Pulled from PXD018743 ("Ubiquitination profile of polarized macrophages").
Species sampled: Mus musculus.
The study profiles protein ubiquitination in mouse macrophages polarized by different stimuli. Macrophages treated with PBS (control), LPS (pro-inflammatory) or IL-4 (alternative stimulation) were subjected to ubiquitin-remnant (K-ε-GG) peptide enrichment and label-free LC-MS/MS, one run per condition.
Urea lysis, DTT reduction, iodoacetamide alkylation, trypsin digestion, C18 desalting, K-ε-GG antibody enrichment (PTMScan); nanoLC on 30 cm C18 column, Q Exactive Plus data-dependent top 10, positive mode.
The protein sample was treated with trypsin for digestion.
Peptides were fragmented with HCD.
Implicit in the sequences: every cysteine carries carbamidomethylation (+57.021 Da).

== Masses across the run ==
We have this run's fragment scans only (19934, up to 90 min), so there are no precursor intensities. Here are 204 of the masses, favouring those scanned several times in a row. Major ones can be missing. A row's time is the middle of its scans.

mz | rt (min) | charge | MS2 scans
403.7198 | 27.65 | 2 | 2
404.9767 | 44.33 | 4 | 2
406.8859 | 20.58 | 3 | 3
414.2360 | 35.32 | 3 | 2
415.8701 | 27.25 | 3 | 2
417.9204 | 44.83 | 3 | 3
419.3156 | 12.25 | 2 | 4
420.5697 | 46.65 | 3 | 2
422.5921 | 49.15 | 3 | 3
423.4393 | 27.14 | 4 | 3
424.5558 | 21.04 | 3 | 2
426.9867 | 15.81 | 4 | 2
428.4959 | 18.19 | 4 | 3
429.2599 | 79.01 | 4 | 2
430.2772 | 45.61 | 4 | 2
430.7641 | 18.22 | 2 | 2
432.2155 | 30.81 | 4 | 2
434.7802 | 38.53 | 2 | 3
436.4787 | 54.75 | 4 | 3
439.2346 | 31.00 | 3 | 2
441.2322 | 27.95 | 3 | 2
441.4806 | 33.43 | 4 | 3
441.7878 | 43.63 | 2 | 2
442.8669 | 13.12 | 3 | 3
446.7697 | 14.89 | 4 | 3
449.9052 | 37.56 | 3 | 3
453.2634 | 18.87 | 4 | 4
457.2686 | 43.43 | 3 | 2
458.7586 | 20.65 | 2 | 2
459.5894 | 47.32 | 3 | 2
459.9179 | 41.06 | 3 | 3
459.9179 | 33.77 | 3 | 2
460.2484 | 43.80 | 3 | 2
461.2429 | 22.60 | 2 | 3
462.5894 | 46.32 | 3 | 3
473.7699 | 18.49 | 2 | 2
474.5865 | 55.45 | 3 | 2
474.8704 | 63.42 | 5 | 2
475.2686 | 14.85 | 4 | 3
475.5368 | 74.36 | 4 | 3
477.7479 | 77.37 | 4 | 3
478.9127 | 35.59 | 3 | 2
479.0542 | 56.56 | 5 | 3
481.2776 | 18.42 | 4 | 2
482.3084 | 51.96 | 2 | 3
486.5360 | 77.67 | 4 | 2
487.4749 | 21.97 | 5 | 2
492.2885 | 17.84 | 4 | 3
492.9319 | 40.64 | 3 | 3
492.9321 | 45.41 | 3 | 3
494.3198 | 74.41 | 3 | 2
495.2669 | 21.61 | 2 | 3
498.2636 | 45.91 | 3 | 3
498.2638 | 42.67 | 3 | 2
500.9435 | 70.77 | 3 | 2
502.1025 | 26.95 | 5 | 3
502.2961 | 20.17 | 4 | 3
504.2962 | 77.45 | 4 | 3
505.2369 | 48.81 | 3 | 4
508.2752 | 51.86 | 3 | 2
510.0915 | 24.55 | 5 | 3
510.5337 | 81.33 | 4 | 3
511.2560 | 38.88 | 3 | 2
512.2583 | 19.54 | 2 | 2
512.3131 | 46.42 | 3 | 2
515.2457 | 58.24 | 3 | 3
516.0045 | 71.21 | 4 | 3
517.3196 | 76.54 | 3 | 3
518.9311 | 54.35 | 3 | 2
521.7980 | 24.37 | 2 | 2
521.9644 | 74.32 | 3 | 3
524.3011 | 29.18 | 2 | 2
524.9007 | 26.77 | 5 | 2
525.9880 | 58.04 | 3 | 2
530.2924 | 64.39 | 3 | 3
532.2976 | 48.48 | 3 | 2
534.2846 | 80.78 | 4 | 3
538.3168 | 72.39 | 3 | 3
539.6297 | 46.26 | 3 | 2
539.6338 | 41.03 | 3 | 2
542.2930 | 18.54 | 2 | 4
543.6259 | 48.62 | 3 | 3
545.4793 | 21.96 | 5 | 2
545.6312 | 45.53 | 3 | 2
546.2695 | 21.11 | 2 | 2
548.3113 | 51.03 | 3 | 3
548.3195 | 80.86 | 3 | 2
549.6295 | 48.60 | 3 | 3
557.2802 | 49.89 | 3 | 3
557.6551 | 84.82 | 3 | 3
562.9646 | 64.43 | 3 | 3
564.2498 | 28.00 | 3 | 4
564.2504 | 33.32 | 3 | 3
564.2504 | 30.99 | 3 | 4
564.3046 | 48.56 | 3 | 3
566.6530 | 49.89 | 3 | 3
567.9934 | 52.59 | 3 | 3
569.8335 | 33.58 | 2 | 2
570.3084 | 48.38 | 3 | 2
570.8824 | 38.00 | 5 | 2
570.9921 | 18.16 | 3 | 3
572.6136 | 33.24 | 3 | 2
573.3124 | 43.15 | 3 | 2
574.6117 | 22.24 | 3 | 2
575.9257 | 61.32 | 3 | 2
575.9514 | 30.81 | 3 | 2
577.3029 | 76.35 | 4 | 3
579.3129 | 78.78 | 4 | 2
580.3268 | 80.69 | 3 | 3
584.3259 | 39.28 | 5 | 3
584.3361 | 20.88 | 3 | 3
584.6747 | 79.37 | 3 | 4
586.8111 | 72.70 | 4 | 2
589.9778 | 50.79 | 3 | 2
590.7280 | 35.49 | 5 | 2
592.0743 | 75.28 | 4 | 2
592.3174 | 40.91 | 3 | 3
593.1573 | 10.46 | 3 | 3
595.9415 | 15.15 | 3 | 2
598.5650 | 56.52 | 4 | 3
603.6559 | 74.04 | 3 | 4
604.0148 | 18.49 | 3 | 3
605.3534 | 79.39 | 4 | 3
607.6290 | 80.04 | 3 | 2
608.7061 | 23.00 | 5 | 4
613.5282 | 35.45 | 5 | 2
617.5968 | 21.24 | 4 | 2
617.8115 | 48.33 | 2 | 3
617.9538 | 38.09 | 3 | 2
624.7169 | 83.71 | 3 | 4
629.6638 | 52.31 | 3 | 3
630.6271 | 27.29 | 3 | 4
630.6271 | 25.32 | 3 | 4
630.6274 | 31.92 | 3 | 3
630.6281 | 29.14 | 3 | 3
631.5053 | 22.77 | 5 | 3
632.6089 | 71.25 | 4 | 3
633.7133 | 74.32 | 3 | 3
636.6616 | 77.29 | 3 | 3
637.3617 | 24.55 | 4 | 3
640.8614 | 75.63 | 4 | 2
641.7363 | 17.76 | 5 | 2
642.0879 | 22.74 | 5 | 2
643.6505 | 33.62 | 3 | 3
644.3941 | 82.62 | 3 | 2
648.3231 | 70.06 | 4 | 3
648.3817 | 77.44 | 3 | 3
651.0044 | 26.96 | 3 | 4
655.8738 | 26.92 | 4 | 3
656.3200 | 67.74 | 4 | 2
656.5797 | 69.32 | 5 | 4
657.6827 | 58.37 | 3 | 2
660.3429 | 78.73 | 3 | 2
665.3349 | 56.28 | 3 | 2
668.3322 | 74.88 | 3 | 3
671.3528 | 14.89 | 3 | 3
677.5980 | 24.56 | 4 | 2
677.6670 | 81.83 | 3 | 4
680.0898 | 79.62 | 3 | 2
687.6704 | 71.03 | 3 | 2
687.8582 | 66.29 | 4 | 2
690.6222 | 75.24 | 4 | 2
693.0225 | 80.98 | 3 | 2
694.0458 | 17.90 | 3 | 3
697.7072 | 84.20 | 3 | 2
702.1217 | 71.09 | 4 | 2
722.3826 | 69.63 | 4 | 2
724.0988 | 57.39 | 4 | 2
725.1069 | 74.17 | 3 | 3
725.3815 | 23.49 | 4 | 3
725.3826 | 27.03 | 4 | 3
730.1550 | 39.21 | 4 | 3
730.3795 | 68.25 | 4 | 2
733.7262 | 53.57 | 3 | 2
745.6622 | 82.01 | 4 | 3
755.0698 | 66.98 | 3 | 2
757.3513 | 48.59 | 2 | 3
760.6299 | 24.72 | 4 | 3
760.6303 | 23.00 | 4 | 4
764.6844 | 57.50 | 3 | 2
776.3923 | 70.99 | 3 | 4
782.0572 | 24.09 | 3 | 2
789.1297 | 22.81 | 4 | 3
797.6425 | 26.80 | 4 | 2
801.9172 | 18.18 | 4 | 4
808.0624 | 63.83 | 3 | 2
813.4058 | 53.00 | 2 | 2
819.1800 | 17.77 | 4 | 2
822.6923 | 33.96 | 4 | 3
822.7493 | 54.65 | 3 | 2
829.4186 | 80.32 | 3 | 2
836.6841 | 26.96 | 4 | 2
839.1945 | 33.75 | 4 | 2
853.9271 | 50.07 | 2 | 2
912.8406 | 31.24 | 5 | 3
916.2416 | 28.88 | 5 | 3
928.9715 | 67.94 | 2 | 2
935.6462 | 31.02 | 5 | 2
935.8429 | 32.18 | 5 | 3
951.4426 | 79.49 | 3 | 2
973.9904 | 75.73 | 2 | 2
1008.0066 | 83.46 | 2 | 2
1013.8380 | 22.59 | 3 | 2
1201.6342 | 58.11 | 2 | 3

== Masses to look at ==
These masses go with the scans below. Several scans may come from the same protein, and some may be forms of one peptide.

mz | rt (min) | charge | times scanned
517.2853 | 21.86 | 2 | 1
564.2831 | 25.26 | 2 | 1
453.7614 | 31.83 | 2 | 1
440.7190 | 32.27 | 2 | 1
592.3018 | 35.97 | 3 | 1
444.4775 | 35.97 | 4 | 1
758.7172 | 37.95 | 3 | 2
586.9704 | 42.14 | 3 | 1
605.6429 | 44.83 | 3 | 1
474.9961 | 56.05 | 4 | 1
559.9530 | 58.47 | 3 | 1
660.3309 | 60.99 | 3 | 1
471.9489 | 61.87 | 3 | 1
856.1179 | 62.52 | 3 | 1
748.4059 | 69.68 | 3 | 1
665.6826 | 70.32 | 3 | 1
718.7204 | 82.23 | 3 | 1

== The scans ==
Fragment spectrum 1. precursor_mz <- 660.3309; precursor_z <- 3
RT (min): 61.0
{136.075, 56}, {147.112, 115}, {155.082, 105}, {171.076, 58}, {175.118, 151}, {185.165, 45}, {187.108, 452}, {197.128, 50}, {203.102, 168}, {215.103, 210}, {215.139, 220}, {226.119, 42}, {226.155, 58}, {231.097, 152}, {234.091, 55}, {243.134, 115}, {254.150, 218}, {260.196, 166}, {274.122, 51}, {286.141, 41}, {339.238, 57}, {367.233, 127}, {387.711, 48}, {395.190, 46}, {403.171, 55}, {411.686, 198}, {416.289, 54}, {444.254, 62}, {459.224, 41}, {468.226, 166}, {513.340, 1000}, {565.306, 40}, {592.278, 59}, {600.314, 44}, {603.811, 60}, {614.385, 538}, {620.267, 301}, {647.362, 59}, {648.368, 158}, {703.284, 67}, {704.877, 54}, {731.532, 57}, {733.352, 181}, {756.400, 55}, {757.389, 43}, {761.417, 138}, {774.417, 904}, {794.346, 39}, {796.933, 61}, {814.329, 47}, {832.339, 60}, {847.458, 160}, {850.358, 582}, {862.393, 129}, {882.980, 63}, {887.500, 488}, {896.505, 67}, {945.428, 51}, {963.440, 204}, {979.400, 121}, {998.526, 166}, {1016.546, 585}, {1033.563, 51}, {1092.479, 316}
Ion assignments: 147.112 [y1+] | 155.082 [internal-PG] | 203.102 [a2+] | 215.139 [internal-IE-CO] | 231.097 [b2+] | 243.134 [internal-IE] | 254.150 [internal-PGV] | 260.196 [y2+] | 274.122 [internal-LC] | 367.233 [internal-PGVI] | 387.711 [y7++] | 416.289 [y4+] | 444.254 [y8++] | 513.340 [y5+] | 614.385 [y6+] | 620.267 [internal-K(gg)DDF] | 703.284 [b5+] | 756.400 [y7-H2O+] | 757.389 [y7-NH3+] | 774.417 [y7+] | 832.339 [b6-H2O+] | 850.358 [b6+] | 887.500 [y8+] | 945.428 [b7-H2O+] | 963.440 [b7+] | 998.526 [y9-H2O+] | 1016.546 [y9+] | 1092.479 [b8+]
Match: TEK(gg)DDFIELCTPGVIK
Confidence in the match: secure, 99%
Lower-ranked matches: none close
From: Glucocorticoid receptor (Nr3c1, P06537)

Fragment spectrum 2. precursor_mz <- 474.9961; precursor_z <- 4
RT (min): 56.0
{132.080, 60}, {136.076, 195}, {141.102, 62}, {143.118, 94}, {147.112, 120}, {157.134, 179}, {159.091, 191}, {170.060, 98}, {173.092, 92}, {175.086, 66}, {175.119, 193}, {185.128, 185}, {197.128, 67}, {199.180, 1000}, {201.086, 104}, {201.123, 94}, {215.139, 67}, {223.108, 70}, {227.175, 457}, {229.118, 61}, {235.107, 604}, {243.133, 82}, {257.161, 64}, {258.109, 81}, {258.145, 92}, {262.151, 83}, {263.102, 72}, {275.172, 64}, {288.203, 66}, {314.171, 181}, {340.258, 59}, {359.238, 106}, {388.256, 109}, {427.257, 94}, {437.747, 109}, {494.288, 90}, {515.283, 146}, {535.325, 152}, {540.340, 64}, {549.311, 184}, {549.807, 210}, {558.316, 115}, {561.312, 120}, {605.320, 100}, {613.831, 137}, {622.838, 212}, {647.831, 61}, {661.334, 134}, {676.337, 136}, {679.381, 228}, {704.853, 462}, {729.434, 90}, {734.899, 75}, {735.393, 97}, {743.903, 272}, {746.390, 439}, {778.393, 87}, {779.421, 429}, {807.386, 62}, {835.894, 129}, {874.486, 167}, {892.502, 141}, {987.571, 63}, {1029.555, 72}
Ion assignments: 136.076 [imm Y] | 175.119 [y1+] | 199.180 [a2+] | 227.175 [b2+] | 288.203 [y2+] | 359.238 [y3+] | 515.283 [y7++] | 661.334 [y9++] | 704.853 [y10++] | 729.434 [y5+] | 778.393 [y11++] | 835.894 [y12++] | 892.502 [y6+] | 1029.555 [y7+]
Match: LLDFSYEHYQK(gg)ALR
Confidence in the match: secure, 99%
Lower-ranked matches: none close
From: BOS complex subunit NCLN (Ncln, Q8VCM8)

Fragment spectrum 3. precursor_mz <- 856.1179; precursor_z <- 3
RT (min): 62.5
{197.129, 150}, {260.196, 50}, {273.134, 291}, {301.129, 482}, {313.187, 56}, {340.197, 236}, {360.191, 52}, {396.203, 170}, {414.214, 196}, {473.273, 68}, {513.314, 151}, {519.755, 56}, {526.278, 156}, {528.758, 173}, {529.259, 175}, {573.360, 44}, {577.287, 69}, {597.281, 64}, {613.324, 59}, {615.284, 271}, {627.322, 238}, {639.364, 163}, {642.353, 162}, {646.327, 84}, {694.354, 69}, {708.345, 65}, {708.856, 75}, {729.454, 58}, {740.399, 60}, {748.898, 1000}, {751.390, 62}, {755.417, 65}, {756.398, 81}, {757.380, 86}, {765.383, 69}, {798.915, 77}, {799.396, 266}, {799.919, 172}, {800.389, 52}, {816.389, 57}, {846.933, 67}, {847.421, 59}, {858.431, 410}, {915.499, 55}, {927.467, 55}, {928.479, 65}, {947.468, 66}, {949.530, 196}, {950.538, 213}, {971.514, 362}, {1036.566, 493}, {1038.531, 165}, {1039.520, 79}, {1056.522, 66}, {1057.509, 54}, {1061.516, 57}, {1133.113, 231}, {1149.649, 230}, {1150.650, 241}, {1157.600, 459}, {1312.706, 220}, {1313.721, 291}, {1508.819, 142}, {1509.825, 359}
Ion assignments: none
Match: unknown

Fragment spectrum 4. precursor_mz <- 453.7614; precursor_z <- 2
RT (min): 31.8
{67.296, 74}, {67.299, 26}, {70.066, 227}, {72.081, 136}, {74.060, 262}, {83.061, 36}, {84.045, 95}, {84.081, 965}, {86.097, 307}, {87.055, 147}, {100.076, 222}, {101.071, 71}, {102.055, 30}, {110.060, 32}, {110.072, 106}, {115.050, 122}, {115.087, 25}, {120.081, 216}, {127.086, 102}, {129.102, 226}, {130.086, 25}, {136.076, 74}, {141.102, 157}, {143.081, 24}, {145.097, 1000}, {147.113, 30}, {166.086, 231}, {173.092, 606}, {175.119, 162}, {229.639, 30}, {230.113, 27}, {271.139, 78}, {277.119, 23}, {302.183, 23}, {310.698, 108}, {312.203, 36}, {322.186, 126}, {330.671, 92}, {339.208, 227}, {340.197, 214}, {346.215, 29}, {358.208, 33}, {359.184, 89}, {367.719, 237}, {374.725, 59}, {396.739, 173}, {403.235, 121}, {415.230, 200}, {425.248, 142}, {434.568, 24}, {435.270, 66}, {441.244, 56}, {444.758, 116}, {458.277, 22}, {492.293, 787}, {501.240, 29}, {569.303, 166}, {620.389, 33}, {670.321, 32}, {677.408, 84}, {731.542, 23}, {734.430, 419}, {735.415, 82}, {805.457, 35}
Ion assignments: 74.060 [a1+] | 86.097 [imm L/I] | 120.081 [imm F] | 145.097 [a2+] | 173.092 [b2+] | 175.119 [y1+] | 322.186 [y2+] | 367.719 [y5++] | 403.235 [y6++] | 415.230 [b3+] | 435.270 [y3+] | 444.758 [p-H2O++] | 492.293 [y4+] | 734.430 [y5+]
Match: TAK(gg)GLFR
Confidence in the match: secure, 99%
Lower-ranked matches: none close
From: Alpha-enolase (Eno1, P17182) (or a close relative)

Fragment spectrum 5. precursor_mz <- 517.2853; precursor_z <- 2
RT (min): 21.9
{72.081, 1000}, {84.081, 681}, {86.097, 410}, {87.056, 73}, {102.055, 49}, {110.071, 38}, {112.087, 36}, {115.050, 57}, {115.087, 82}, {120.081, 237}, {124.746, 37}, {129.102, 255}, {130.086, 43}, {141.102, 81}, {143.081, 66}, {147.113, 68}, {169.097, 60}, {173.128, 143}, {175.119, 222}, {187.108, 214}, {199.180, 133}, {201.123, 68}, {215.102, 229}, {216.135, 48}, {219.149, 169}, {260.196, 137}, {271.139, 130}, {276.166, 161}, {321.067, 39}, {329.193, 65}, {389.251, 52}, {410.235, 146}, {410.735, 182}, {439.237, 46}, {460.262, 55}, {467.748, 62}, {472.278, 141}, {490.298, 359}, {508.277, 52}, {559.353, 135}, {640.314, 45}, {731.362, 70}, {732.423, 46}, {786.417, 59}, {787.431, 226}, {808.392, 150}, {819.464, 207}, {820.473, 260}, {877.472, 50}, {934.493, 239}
Ion assignments: 72.081 [imm V] | 86.097 [imm L/I] | 112.087 [imm R-NH3] | 175.119 [y1+] | 187.108 [a2+] | 215.102 [b2+] | 276.166 [y2+] | 389.251 [y3+] | 410.235 [y6++] | 467.748 [y7++] | 490.298 [y4+] | 508.277 [p-H2O++] | 732.423 [y5+] | 819.464 [y6+] | 934.493 [y7+]
Match: VDSK(gg)TLTR
Confidence in the match: secure, 99%
Lower-ranked matches: none close
From: BOS complex subunit NCLN (Ncln, Q8VCM8)

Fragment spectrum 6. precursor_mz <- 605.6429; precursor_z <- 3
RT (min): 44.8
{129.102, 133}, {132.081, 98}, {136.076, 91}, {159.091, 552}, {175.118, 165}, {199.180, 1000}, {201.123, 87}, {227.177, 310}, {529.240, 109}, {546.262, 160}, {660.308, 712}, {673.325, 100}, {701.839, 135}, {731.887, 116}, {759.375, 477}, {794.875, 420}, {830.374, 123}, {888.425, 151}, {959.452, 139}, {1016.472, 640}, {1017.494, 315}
Ion assignments: 159.091 [imm W] | 175.118 [y1+] | 199.180 [a2+] | 227.177 [b2+] | 529.240 [y4-NH3+] | 546.262 [y4+] | 660.308 [y5+] | 673.325 [y11++] | 701.839 [y12++] | 759.375 [y6+] | 794.875 [y13++] | 888.425 [y7+] | 959.452 [y8+] | 1016.472 [y9+]
Match: LLWGSK(gg)GAEVNQNER
Confidence in the match: secure, 99%
Lower-ranked matches: none close
From: Breast cancer anti-estrogen resistance protein 3 homolog (Bcar3, Q9QZK2)

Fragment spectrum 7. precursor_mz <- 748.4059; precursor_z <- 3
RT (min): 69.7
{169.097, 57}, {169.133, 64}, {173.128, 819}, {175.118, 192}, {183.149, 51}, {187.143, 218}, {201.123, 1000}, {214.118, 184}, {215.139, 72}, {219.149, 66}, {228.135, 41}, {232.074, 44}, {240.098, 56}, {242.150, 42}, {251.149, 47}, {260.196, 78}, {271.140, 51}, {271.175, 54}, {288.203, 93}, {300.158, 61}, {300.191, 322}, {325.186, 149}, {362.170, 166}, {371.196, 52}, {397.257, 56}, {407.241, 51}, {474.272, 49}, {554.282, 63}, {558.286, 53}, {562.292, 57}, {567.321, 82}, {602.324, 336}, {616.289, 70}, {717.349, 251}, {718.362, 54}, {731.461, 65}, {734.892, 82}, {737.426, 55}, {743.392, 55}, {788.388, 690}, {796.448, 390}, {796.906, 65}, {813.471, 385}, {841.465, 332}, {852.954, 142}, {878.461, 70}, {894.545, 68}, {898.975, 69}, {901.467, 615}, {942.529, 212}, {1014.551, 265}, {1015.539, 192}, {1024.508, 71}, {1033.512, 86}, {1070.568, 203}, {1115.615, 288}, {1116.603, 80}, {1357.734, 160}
Ion assignments: 173.128 [a2+] | 175.118 [y1+] | 187.143 [internal-TL-CO] | 201.123 [b2+] | 215.139 [internal-TL] | 228.135 [internal-VQ] | 271.175 [y2-NH3+] | 288.203 [y2+] | 300.191 [b3+] | 325.186 [internal-PVQ] | 362.170 [internal-VFD] | 474.272 [y4+] | 562.292 [b5+] | 567.321 [internal-PVQK(gg)] | 602.324 [y5+] | 717.349 [y6+] | 734.892 [y12-NH3++] | 743.392 [y12++] | 788.388 [y7+] | 841.465 [y14++] | 898.975 [y15++] | 901.467 [y8+] | 1014.551 [y9+] | 1115.615 [y10+] | 1357.734 [y11+]
Match: SLVFDPVQK(gg)TLLADQGEIR
Confidence in the match: secure, 99%
Lower-ranked matches: none close
From: Metastasis-associated protein MTA2 (Mta2, Q9R190)

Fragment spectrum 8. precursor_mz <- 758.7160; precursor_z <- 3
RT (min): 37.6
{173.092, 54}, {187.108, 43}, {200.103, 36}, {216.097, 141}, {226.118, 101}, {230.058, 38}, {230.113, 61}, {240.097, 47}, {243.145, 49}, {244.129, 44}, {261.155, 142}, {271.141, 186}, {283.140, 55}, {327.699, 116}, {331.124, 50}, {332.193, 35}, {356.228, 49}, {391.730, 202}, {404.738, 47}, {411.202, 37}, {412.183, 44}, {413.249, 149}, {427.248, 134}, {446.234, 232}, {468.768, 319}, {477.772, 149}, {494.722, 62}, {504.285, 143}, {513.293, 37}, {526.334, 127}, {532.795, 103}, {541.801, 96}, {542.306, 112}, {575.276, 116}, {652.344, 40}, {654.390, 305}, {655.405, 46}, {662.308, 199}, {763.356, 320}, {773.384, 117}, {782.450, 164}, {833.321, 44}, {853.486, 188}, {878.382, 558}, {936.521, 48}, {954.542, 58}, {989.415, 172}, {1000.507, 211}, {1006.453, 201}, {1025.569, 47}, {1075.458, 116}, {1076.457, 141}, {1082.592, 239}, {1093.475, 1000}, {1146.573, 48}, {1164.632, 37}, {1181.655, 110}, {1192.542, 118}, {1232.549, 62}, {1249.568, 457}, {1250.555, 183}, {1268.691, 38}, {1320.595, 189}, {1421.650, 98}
Ion assignments: 173.092 [internal-AT] | 187.108 [internal-VS] | 200.103 [internal-QA] | 216.097 [internal-SQ] | 230.113 [internal-TAG] | 243.145 [y2-H2O+] | 244.129 [y2-NH3+] | 261.155 [y2+] | 327.699 [b5++] | 331.124 [internal-SQD] | 332.193 [y3+] | 356.228 [b2+] | 391.730 [b6++] | 413.249 [b3+] | 427.248 [b7++] | 446.234 [y4+] | 468.768 [b8-H2O++] | 477.772 [b8++] | 494.722 [y9-H2O++] | 504.285 [b9-H2O++] | 513.293 [b9++] | 526.334 [b4+] | 532.795 [b10-H2O++] | 541.801 [b10++] | 542.306 [b10++ isotope] | 575.276 [y5+] | 654.390 [b5+] | 662.308 [y6+] | 763.356 [y7+] | 782.450 [b6+] | 853.486 [b7+] | 878.382 [y8+] | 936.521 [b8-H2O+] | 954.542 [b8+] | 989.415 [y9-NH3+] | 1006.453 [y9+] | 1025.569 [b9+] | 1075.458 [y10-H2O+] | 1076.457 [y10-NH3+] | 1082.592 [b10+] | 1093.475 [y10+] | 1164.632 [b11-NH3+] | 1181.655 [b11+] | 1192.542 [y11+] | 1232.549 [y12-NH3+] | 1249.568 [y12+] | 1268.691 [b12+] | 1320.595 [y13+] | 1421.650 [y14+]
Match: IK(gg)GIQQATAGVSQDTSENANK
Confidence in the match: secure, 99%
Lower-ranked matches: none close
From: Glucocorticoid receptor (Nr3c1, P06537)

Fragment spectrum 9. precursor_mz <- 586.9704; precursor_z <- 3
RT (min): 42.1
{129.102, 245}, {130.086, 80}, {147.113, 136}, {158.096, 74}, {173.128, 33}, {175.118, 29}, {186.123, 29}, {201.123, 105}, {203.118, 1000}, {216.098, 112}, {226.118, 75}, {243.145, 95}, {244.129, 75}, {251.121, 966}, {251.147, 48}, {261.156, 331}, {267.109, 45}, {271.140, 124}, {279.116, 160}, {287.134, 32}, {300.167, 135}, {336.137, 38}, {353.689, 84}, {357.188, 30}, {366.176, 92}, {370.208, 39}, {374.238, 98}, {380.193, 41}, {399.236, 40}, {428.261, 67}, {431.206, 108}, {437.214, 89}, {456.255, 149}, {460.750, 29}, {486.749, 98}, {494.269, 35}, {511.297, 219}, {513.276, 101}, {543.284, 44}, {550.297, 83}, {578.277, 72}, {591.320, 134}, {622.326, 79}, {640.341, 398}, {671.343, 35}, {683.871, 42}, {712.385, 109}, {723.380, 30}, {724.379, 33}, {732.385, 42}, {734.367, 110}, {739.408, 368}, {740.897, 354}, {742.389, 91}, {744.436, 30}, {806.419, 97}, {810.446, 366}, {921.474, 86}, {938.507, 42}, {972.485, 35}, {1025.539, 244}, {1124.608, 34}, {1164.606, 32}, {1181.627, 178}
Ion assignments: 129.102 [y1-H2O+] | 130.086 [y1-NH3+] | 147.113 [y1+] | 216.098 [internal-SQ] | 243.145 [y2-H2O+] | 244.129 [y2-NH3+] | 251.121 [a2+] | 261.156 [y2+] | 267.109 [internal-EH] | 279.116 [b2+] | 287.134 [internal-SQA] | 300.167 [internal-GK(gg)] | 336.137 [b3+] | 357.188 [internal-GK(gg)G] | 366.176 [internal-VEH] | 370.208 [y6++] | 374.238 [y3+] | 380.193 [internal-EHI] | 399.236 [internal-K(gg)GV] | 431.206 [internal-MGK(gg)] | 437.214 [internal-AVEH] | 456.255 [internal-GK(gg)GV] | 460.750 [y8-H2O++] | 494.269 [y4-NH3+] | 511.297 [y4+] | 513.276 [y9++] | 578.277 [b4+] | 591.320 [y11++] | 622.326 [y5-H2O+] | 640.341 [y5+] | 712.385 [y12++] | 732.385 [y13-NH3++] | 734.367 [b6+] | 739.408 [y6+] | 740.897 [y13++] | 806.419 [y14++] | 810.446 [y7+] | 921.474 [y8-NH3+] | 938.507 [y8+] | 1025.539 [y9+] | 1124.608 [y10+] | 1164.606 [y11-NH3+] | 1181.627 [y11+]
Match: FMGK(gg)GVSQAVEHINK
Confidence in the match: secure, 99%
Lower-ranked matches: none close
From: Alpha-enolase (Eno1, P17182)

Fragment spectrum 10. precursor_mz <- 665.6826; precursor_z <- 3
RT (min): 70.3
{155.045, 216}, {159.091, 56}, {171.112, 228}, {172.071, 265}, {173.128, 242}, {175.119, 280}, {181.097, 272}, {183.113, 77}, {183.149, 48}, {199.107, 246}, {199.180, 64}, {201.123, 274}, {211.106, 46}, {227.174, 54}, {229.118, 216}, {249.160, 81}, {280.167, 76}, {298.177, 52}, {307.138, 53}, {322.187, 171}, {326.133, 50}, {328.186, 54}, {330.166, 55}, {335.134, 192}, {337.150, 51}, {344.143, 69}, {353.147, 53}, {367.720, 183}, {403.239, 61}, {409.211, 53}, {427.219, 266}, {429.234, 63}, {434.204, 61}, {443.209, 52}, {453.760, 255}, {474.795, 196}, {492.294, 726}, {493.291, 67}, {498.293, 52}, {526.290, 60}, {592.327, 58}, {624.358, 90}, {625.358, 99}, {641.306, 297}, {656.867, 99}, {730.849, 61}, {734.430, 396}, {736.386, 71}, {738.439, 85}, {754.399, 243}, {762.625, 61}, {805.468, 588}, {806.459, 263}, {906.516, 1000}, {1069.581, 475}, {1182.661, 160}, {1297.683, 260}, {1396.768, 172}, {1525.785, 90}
Ion assignments: 155.045 [b2-NH3+] | 171.112 [internal-GL] | 172.071 [b2+] | 173.128 [internal-TV-CO] | 175.119 [y1+] | 181.097 [internal-PT-H2O] | 183.113 [internal-TV-H2O] | 199.107 [internal-PT] | 201.123 [internal-TV] | 211.106 [internal-VE-H2O] | 229.118 [internal-VE] | 280.167 [internal-PTV-H2O] | 298.177 [internal-PTV] | 322.187 [y2+] | 326.133 [internal-EVD-H2O] | 328.186 [internal-VEV] | 330.166 [internal-TVE] | 344.143 [internal-EVD] | 353.147 [b4-NH3+] | 367.720 [y5++] | 403.239 [y6++] | 427.219 [internal-PTVE] | 429.234 [internal-TVEV] | 453.760 [y7++] | 492.294 [y4+] | 526.290 [y8-H2O++] | 734.430 [y5+] | 754.399 [y12-H2O++] | 805.468 [y6+] | 906.516 [y7+] | 1069.581 [y8+] | 1182.661 [y9+] | 1297.683 [y10+] | 1396.768 [y11+] | 1525.785 [y12+]
Match: GNPTVEVDLYTAK(gg)GLFR picked at isotope +1
Confidence in the match: secure, 99%
Lower-ranked matches: none close
From: Alpha-enolase (Eno1, P17182) (or a close relative)

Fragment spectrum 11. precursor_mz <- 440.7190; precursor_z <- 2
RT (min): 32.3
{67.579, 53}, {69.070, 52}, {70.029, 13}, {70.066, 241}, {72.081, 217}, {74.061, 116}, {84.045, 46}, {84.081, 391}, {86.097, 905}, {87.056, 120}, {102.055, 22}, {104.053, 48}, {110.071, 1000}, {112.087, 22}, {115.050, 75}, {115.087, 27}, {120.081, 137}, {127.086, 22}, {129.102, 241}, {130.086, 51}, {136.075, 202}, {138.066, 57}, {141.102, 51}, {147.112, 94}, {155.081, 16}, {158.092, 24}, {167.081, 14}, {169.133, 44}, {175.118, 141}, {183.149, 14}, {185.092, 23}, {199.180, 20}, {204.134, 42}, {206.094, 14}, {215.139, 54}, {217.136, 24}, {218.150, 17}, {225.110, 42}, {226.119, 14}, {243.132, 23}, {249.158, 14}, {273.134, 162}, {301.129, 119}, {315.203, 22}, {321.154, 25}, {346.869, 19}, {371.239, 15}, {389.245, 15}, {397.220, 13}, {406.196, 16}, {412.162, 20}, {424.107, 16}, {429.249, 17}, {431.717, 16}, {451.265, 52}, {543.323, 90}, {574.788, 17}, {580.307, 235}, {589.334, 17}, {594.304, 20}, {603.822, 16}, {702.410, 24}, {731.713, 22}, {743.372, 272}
Ion assignments: none
Match: not identified

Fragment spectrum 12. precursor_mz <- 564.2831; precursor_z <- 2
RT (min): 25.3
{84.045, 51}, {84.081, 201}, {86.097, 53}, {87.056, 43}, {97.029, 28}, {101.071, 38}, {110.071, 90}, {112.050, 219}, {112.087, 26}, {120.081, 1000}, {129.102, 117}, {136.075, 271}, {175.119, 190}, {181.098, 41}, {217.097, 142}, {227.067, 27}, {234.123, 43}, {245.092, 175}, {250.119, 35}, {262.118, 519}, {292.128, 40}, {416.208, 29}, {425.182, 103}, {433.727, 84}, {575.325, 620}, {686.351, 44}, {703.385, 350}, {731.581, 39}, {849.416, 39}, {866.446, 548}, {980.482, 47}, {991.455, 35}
Ion assignments: 84.045 [imm Q-NH3] | 87.056 [imm N] | 101.071 [imm Q] | 112.087 [imm R-NH3] | 120.081 [imm F] | 136.075 [imm Y] | 175.119 [y1+] | 234.123 [a2+] | 245.092 [b2-NH3+] | 262.118 [b2+] | 292.128 [internal-YQ] | 425.182 [b3+] | 433.727 [y6++] | 575.325 [y4+] | 686.351 [y5-NH3+] | 703.385 [y5+] | 849.416 [y6-NH3+] | 866.446 [y6+] | 980.482 [y7+]
Match: FNYQGTK(gg)R
Confidence in the match: secure, 99%
Lower-ranked matches: none close
From: BOS complex subunit NCLN (Ncln, Q8VCM8)

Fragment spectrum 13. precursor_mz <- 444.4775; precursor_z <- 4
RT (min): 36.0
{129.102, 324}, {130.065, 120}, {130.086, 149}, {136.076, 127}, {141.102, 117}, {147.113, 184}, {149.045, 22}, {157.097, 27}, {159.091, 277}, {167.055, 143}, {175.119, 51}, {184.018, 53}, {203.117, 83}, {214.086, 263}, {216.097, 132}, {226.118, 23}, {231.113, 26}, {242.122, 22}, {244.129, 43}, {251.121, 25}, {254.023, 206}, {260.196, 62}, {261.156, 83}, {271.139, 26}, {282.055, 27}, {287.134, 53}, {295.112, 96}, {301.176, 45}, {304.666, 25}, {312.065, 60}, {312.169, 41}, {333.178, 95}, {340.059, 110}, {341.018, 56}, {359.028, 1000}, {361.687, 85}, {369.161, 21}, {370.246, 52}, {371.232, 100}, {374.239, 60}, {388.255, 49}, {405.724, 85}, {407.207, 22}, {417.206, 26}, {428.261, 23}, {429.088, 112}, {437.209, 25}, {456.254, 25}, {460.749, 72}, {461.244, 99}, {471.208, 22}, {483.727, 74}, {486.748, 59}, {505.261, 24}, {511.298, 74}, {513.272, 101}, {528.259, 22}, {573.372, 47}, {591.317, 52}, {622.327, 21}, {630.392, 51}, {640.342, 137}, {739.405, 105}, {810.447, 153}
Relative to scan 9, the neutral mass is about 15.99 Da heavier. The peaks in common include that scan's y2+, y3+, y4+, y5+, y6+, y7+, y9++ and y11++. Moved by the same mass: scan 9's b2+ to 295.112.
Ion assignments: 129.102 [y1-H2O+] | 130.086 [y1-NH3+] | 147.113 [y1+] | 231.113 [b2-CH4SO+] | 244.129 [y2-NH3+] | 261.156 [y2+] | 287.134 [internal-SQA] | 295.112 [b2+] | 374.239 [y3+] | 405.724 [y7++] | 456.254 [internal-GK(gg)GV] | 460.749 [y8-H2O++] | 461.244 [y8-NH3++] | 511.298 [y4+] | 513.272 [y9++] | 591.317 [y11++] | 622.327 [y5-H2O+] | 640.342 [y5+] | 739.405 [y6+] | 810.447 [y7+]
Match: FM(ox)GK(gg)GVSQAVEHINK
Confidence in the match: secure, 99%
Lower-ranked matches: none close
From: Alpha-enolase (Eno1, P17182)

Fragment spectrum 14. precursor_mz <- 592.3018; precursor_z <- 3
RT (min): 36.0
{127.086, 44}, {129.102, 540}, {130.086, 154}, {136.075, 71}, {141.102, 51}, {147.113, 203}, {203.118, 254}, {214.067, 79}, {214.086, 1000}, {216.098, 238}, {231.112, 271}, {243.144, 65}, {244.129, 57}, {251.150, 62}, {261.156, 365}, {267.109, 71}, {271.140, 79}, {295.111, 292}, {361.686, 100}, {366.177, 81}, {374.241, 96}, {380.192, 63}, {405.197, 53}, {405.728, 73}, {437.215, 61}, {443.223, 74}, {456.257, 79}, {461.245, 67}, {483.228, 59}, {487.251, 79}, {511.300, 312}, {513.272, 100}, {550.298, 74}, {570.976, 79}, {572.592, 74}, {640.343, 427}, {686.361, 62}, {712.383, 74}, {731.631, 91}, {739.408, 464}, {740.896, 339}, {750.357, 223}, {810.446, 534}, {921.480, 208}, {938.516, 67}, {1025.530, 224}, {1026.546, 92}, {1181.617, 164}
The same neutral mass as scan 13, at another charge and at about the same time. The peaks in common include that scan's y2+, y3+, y4+, y5+, y6+, y7+, y7++ and y9++.
Ion assignments: 129.102 [y1-H2O+] | 130.086 [y1-NH3+] | 147.113 [y1+] | 216.098 [internal-SQ] | 231.112 [b2-CH4SO+] | 243.144 [y2-H2O+] | 244.129 [y2-NH3+] | 251.150 [internal-HI] | 261.156 [y2+] | 267.109 [internal-EH] | 295.111 [b2+] | 366.177 [internal-VEH] | 374.241 [y3+] | 380.192 [internal-EHI] | 405.728 [y7++] | 437.215 [internal-AVEH] | 456.257 [internal-GK(gg)GV] | 461.245 [y8-NH3++] | 483.228 [b8++] | 511.300 [y4+] | 513.272 [y9++] | 640.343 [y5+] | 686.361 [b6-CH4SO+] | 712.383 [y12++] | 739.408 [y6+] | 740.896 [y13++] | 750.357 [b6+] | 810.446 [y7+] | 921.480 [y8-NH3+] | 938.516 [y8+] | 1025.530 [y9+] | 1181.617 [y11+]
Match: FM(ox)GK(gg)GVSQAVEHINK
Confidence in the match: secure, 99%
Lower-ranked matches: none close
From: Alpha-enolase (Eno1, P17182)

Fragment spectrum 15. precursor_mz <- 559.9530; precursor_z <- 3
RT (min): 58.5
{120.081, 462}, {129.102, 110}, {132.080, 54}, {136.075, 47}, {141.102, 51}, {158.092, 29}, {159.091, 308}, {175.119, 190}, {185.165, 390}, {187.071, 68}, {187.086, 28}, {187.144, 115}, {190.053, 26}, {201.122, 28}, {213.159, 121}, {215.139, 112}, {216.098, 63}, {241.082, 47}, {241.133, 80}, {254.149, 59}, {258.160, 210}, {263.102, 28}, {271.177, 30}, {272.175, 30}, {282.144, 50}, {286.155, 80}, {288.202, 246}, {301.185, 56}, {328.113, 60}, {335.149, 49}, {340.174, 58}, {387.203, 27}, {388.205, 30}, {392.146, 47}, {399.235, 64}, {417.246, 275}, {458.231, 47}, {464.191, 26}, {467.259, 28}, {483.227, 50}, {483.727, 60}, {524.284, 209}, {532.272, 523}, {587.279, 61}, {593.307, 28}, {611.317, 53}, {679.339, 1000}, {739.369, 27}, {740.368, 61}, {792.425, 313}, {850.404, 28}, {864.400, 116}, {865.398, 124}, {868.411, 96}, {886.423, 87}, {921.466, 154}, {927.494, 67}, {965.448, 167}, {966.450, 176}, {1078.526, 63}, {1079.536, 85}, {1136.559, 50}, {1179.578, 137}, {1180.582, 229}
Ion assignments: 120.081 [imm F] | 158.092 [y1-NH3+] | 175.119 [y1+] | 187.071 [b2+] | 216.098 [internal-SQ] | 263.102 [internal-FD] | 271.177 [y2-NH3+] | 282.144 [b3-H2O+] | 288.202 [y2+] | 340.174 [y5++] | 388.205 [y6-NH3++] | 392.146 [internal-FDE] | 399.235 [y3-H2O+] | 417.246 [y3+] | 524.284 [b4-H2O+] | 532.272 [y4+] | 587.279 [internal-K(gg)SQE] | 611.317 [b5-H2O+] | 679.339 [y5+] | 739.369 [b6-H2O+] | 792.425 [y6+] | 868.411 [b7-H2O+] | 886.423 [b7+] | 921.466 [y7+] | 1136.559 [y9+]
Match: EGLK(gg)SQELFDEIR
Confidence in the match: secure, 99%
Lower-ranked matches: none close
From: Glucocorticoid receptor (Nr3c1, P06537)

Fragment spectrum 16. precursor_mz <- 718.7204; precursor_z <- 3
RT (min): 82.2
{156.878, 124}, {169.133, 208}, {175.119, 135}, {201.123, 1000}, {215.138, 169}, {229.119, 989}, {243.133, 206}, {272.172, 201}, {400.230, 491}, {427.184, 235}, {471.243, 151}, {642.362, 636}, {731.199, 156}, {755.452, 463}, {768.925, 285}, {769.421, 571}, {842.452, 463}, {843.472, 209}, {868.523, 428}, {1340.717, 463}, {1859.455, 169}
Ion assignments: 175.119 [y1+] | 201.123 [a2+] | 215.138 [internal-IE-CO] | 229.119 [b2+] | 243.133 [internal-IE] | 272.172 [y2+] | 400.230 [y3+] | 427.184 [internal-PVDD] | 471.243 [b4+] | 642.362 [y4+] | 755.452 [y5+] | 768.925 [y12++] | 842.452 [y13++] | 1340.717 [y10+]
Match: DLIEFPVDDLELLK(gg)QPR
Confidence in the match: secure, 99%
Lower-ranked matches: none close
From: Dedicator of cytokinesis protein 6 (Dock6, Q8VDR9)

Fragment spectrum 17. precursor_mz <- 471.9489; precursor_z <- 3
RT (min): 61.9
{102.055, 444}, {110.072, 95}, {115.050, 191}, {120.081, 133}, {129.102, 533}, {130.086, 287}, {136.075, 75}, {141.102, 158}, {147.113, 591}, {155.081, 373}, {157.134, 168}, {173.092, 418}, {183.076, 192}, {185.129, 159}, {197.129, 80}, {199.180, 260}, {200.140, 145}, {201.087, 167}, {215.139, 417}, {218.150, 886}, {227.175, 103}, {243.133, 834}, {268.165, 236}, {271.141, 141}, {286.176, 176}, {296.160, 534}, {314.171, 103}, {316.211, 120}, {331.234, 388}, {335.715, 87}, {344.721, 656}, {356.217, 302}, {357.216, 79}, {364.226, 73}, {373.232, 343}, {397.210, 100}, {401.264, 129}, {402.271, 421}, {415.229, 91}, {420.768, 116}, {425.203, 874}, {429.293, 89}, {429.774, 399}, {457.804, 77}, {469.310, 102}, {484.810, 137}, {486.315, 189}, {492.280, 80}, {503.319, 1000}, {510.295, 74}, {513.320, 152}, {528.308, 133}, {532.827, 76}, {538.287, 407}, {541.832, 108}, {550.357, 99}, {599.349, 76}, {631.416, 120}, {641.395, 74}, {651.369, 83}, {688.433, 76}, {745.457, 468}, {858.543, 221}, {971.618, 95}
Ion assignments: 102.055 [a1+] | 129.102 [y1-H2O+] | 130.086 [y1-NH3+] | 147.113 [y1+] | 157.134 [internal-AL-CO] | 173.092 [a2+] | 183.076 [b2-H2O+] | 185.129 [internal-AL] | 199.180 [internal-LL-CO] | 200.140 [y2-H2O+] | 201.087 [b2+] | 215.139 [internal-LE-CO] | 218.150 [y2+] | 227.175 [internal-LL] | 243.133 [internal-LE] | 286.176 [a3+] | 296.160 [b3-H2O+] | 314.171 [b3+] | 331.234 [y3+] | 356.217 [internal-LEL] | 364.226 [y6-H2O++] | 373.232 [y6++] | 402.271 [y4+] | 415.229 [internal-K(gg)TA] | 420.768 [y7-H2O++] | 425.203 [b4-H2O+] | 429.774 [y7++] | 469.310 [internal-LLK(gg)] | 486.315 [y8++] | 503.319 [y5+] | 538.287 [b5-H2O+] | 541.832 [y9-H2O++] | 651.369 [b6-H2O+] | 745.457 [y6+] | 858.543 [y7+] | 971.618 [y8+]
Match: EALELLK(gg)TAIAK
Confidence in the match: secure, 99%
Lower-ranked matches: none close
From: Alpha-enolase (Eno1, P17182)

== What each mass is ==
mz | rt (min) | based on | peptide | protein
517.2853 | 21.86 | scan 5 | VDSK(gg)TLTR | Ncln
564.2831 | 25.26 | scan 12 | FNYQGTK(gg)R | Ncln
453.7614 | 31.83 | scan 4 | TAK(gg)GLFR | Eno1 (or a close relative)
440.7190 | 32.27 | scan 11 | not assigned | -
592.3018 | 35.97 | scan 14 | FM(ox)GK(gg)GVSQAVEHINK | Eno1
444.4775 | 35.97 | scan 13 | FM(ox)GK(gg)GVSQAVEHINK | Eno1
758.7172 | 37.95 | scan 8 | IK(gg)GIQQATAGVSQDTSENANK | Nr3c1
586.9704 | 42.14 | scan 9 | FMGK(gg)GVSQAVEHINK | Eno1
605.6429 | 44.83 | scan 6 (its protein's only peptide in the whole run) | LLWGSK(gg)GAEVNQNER | Bcar3 (rests on one peptide)
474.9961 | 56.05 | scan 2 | LLDFSYEHYQK(gg)ALR | Ncln
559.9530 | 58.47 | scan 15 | EGLK(gg)SQELFDEIR | Nr3c1
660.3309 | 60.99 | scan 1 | TEK(gg)DDFIELCTPGVIK | Nr3c1
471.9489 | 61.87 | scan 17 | EALELLK(gg)TAIAK | Eno1
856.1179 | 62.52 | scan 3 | not assigned | -
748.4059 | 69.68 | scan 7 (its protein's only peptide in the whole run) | SLVFDPVQK(gg)TLLADQGEIR | Mta2 (rests on one peptide)
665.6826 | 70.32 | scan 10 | GNPTVEVDLYTAK(gg)GLFR picked at isotope +1 | Eno1 (or a close relative)
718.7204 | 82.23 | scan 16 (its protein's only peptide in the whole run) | DLIEFPVDDLELLK(gg)QPR | Dock6 (rests on one peptide)

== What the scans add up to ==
- Scans 1, 8 and 15: 3 peptides of Glucocorticoid receptor (Nr3c1, P06537). These scans cover residues 295-310, 513-533 and 693-705 of its 792 residues.
- Scans 2, 5 and 12: 3 peptides of BOS complex subunit NCLN (Ncln, Q8VCM8). These scans cover residues 89-102, 280-287 and 406-413 of its 563 residues.
- Scans 4, 9, 10, 13, 14 and 17: 4 peptides of Alpha-enolase (Eno1, P17182). These scans cover residues 16-32, 57-71 and 222-233 of its 434 residues. 2 of the peptides could also come from a close relative.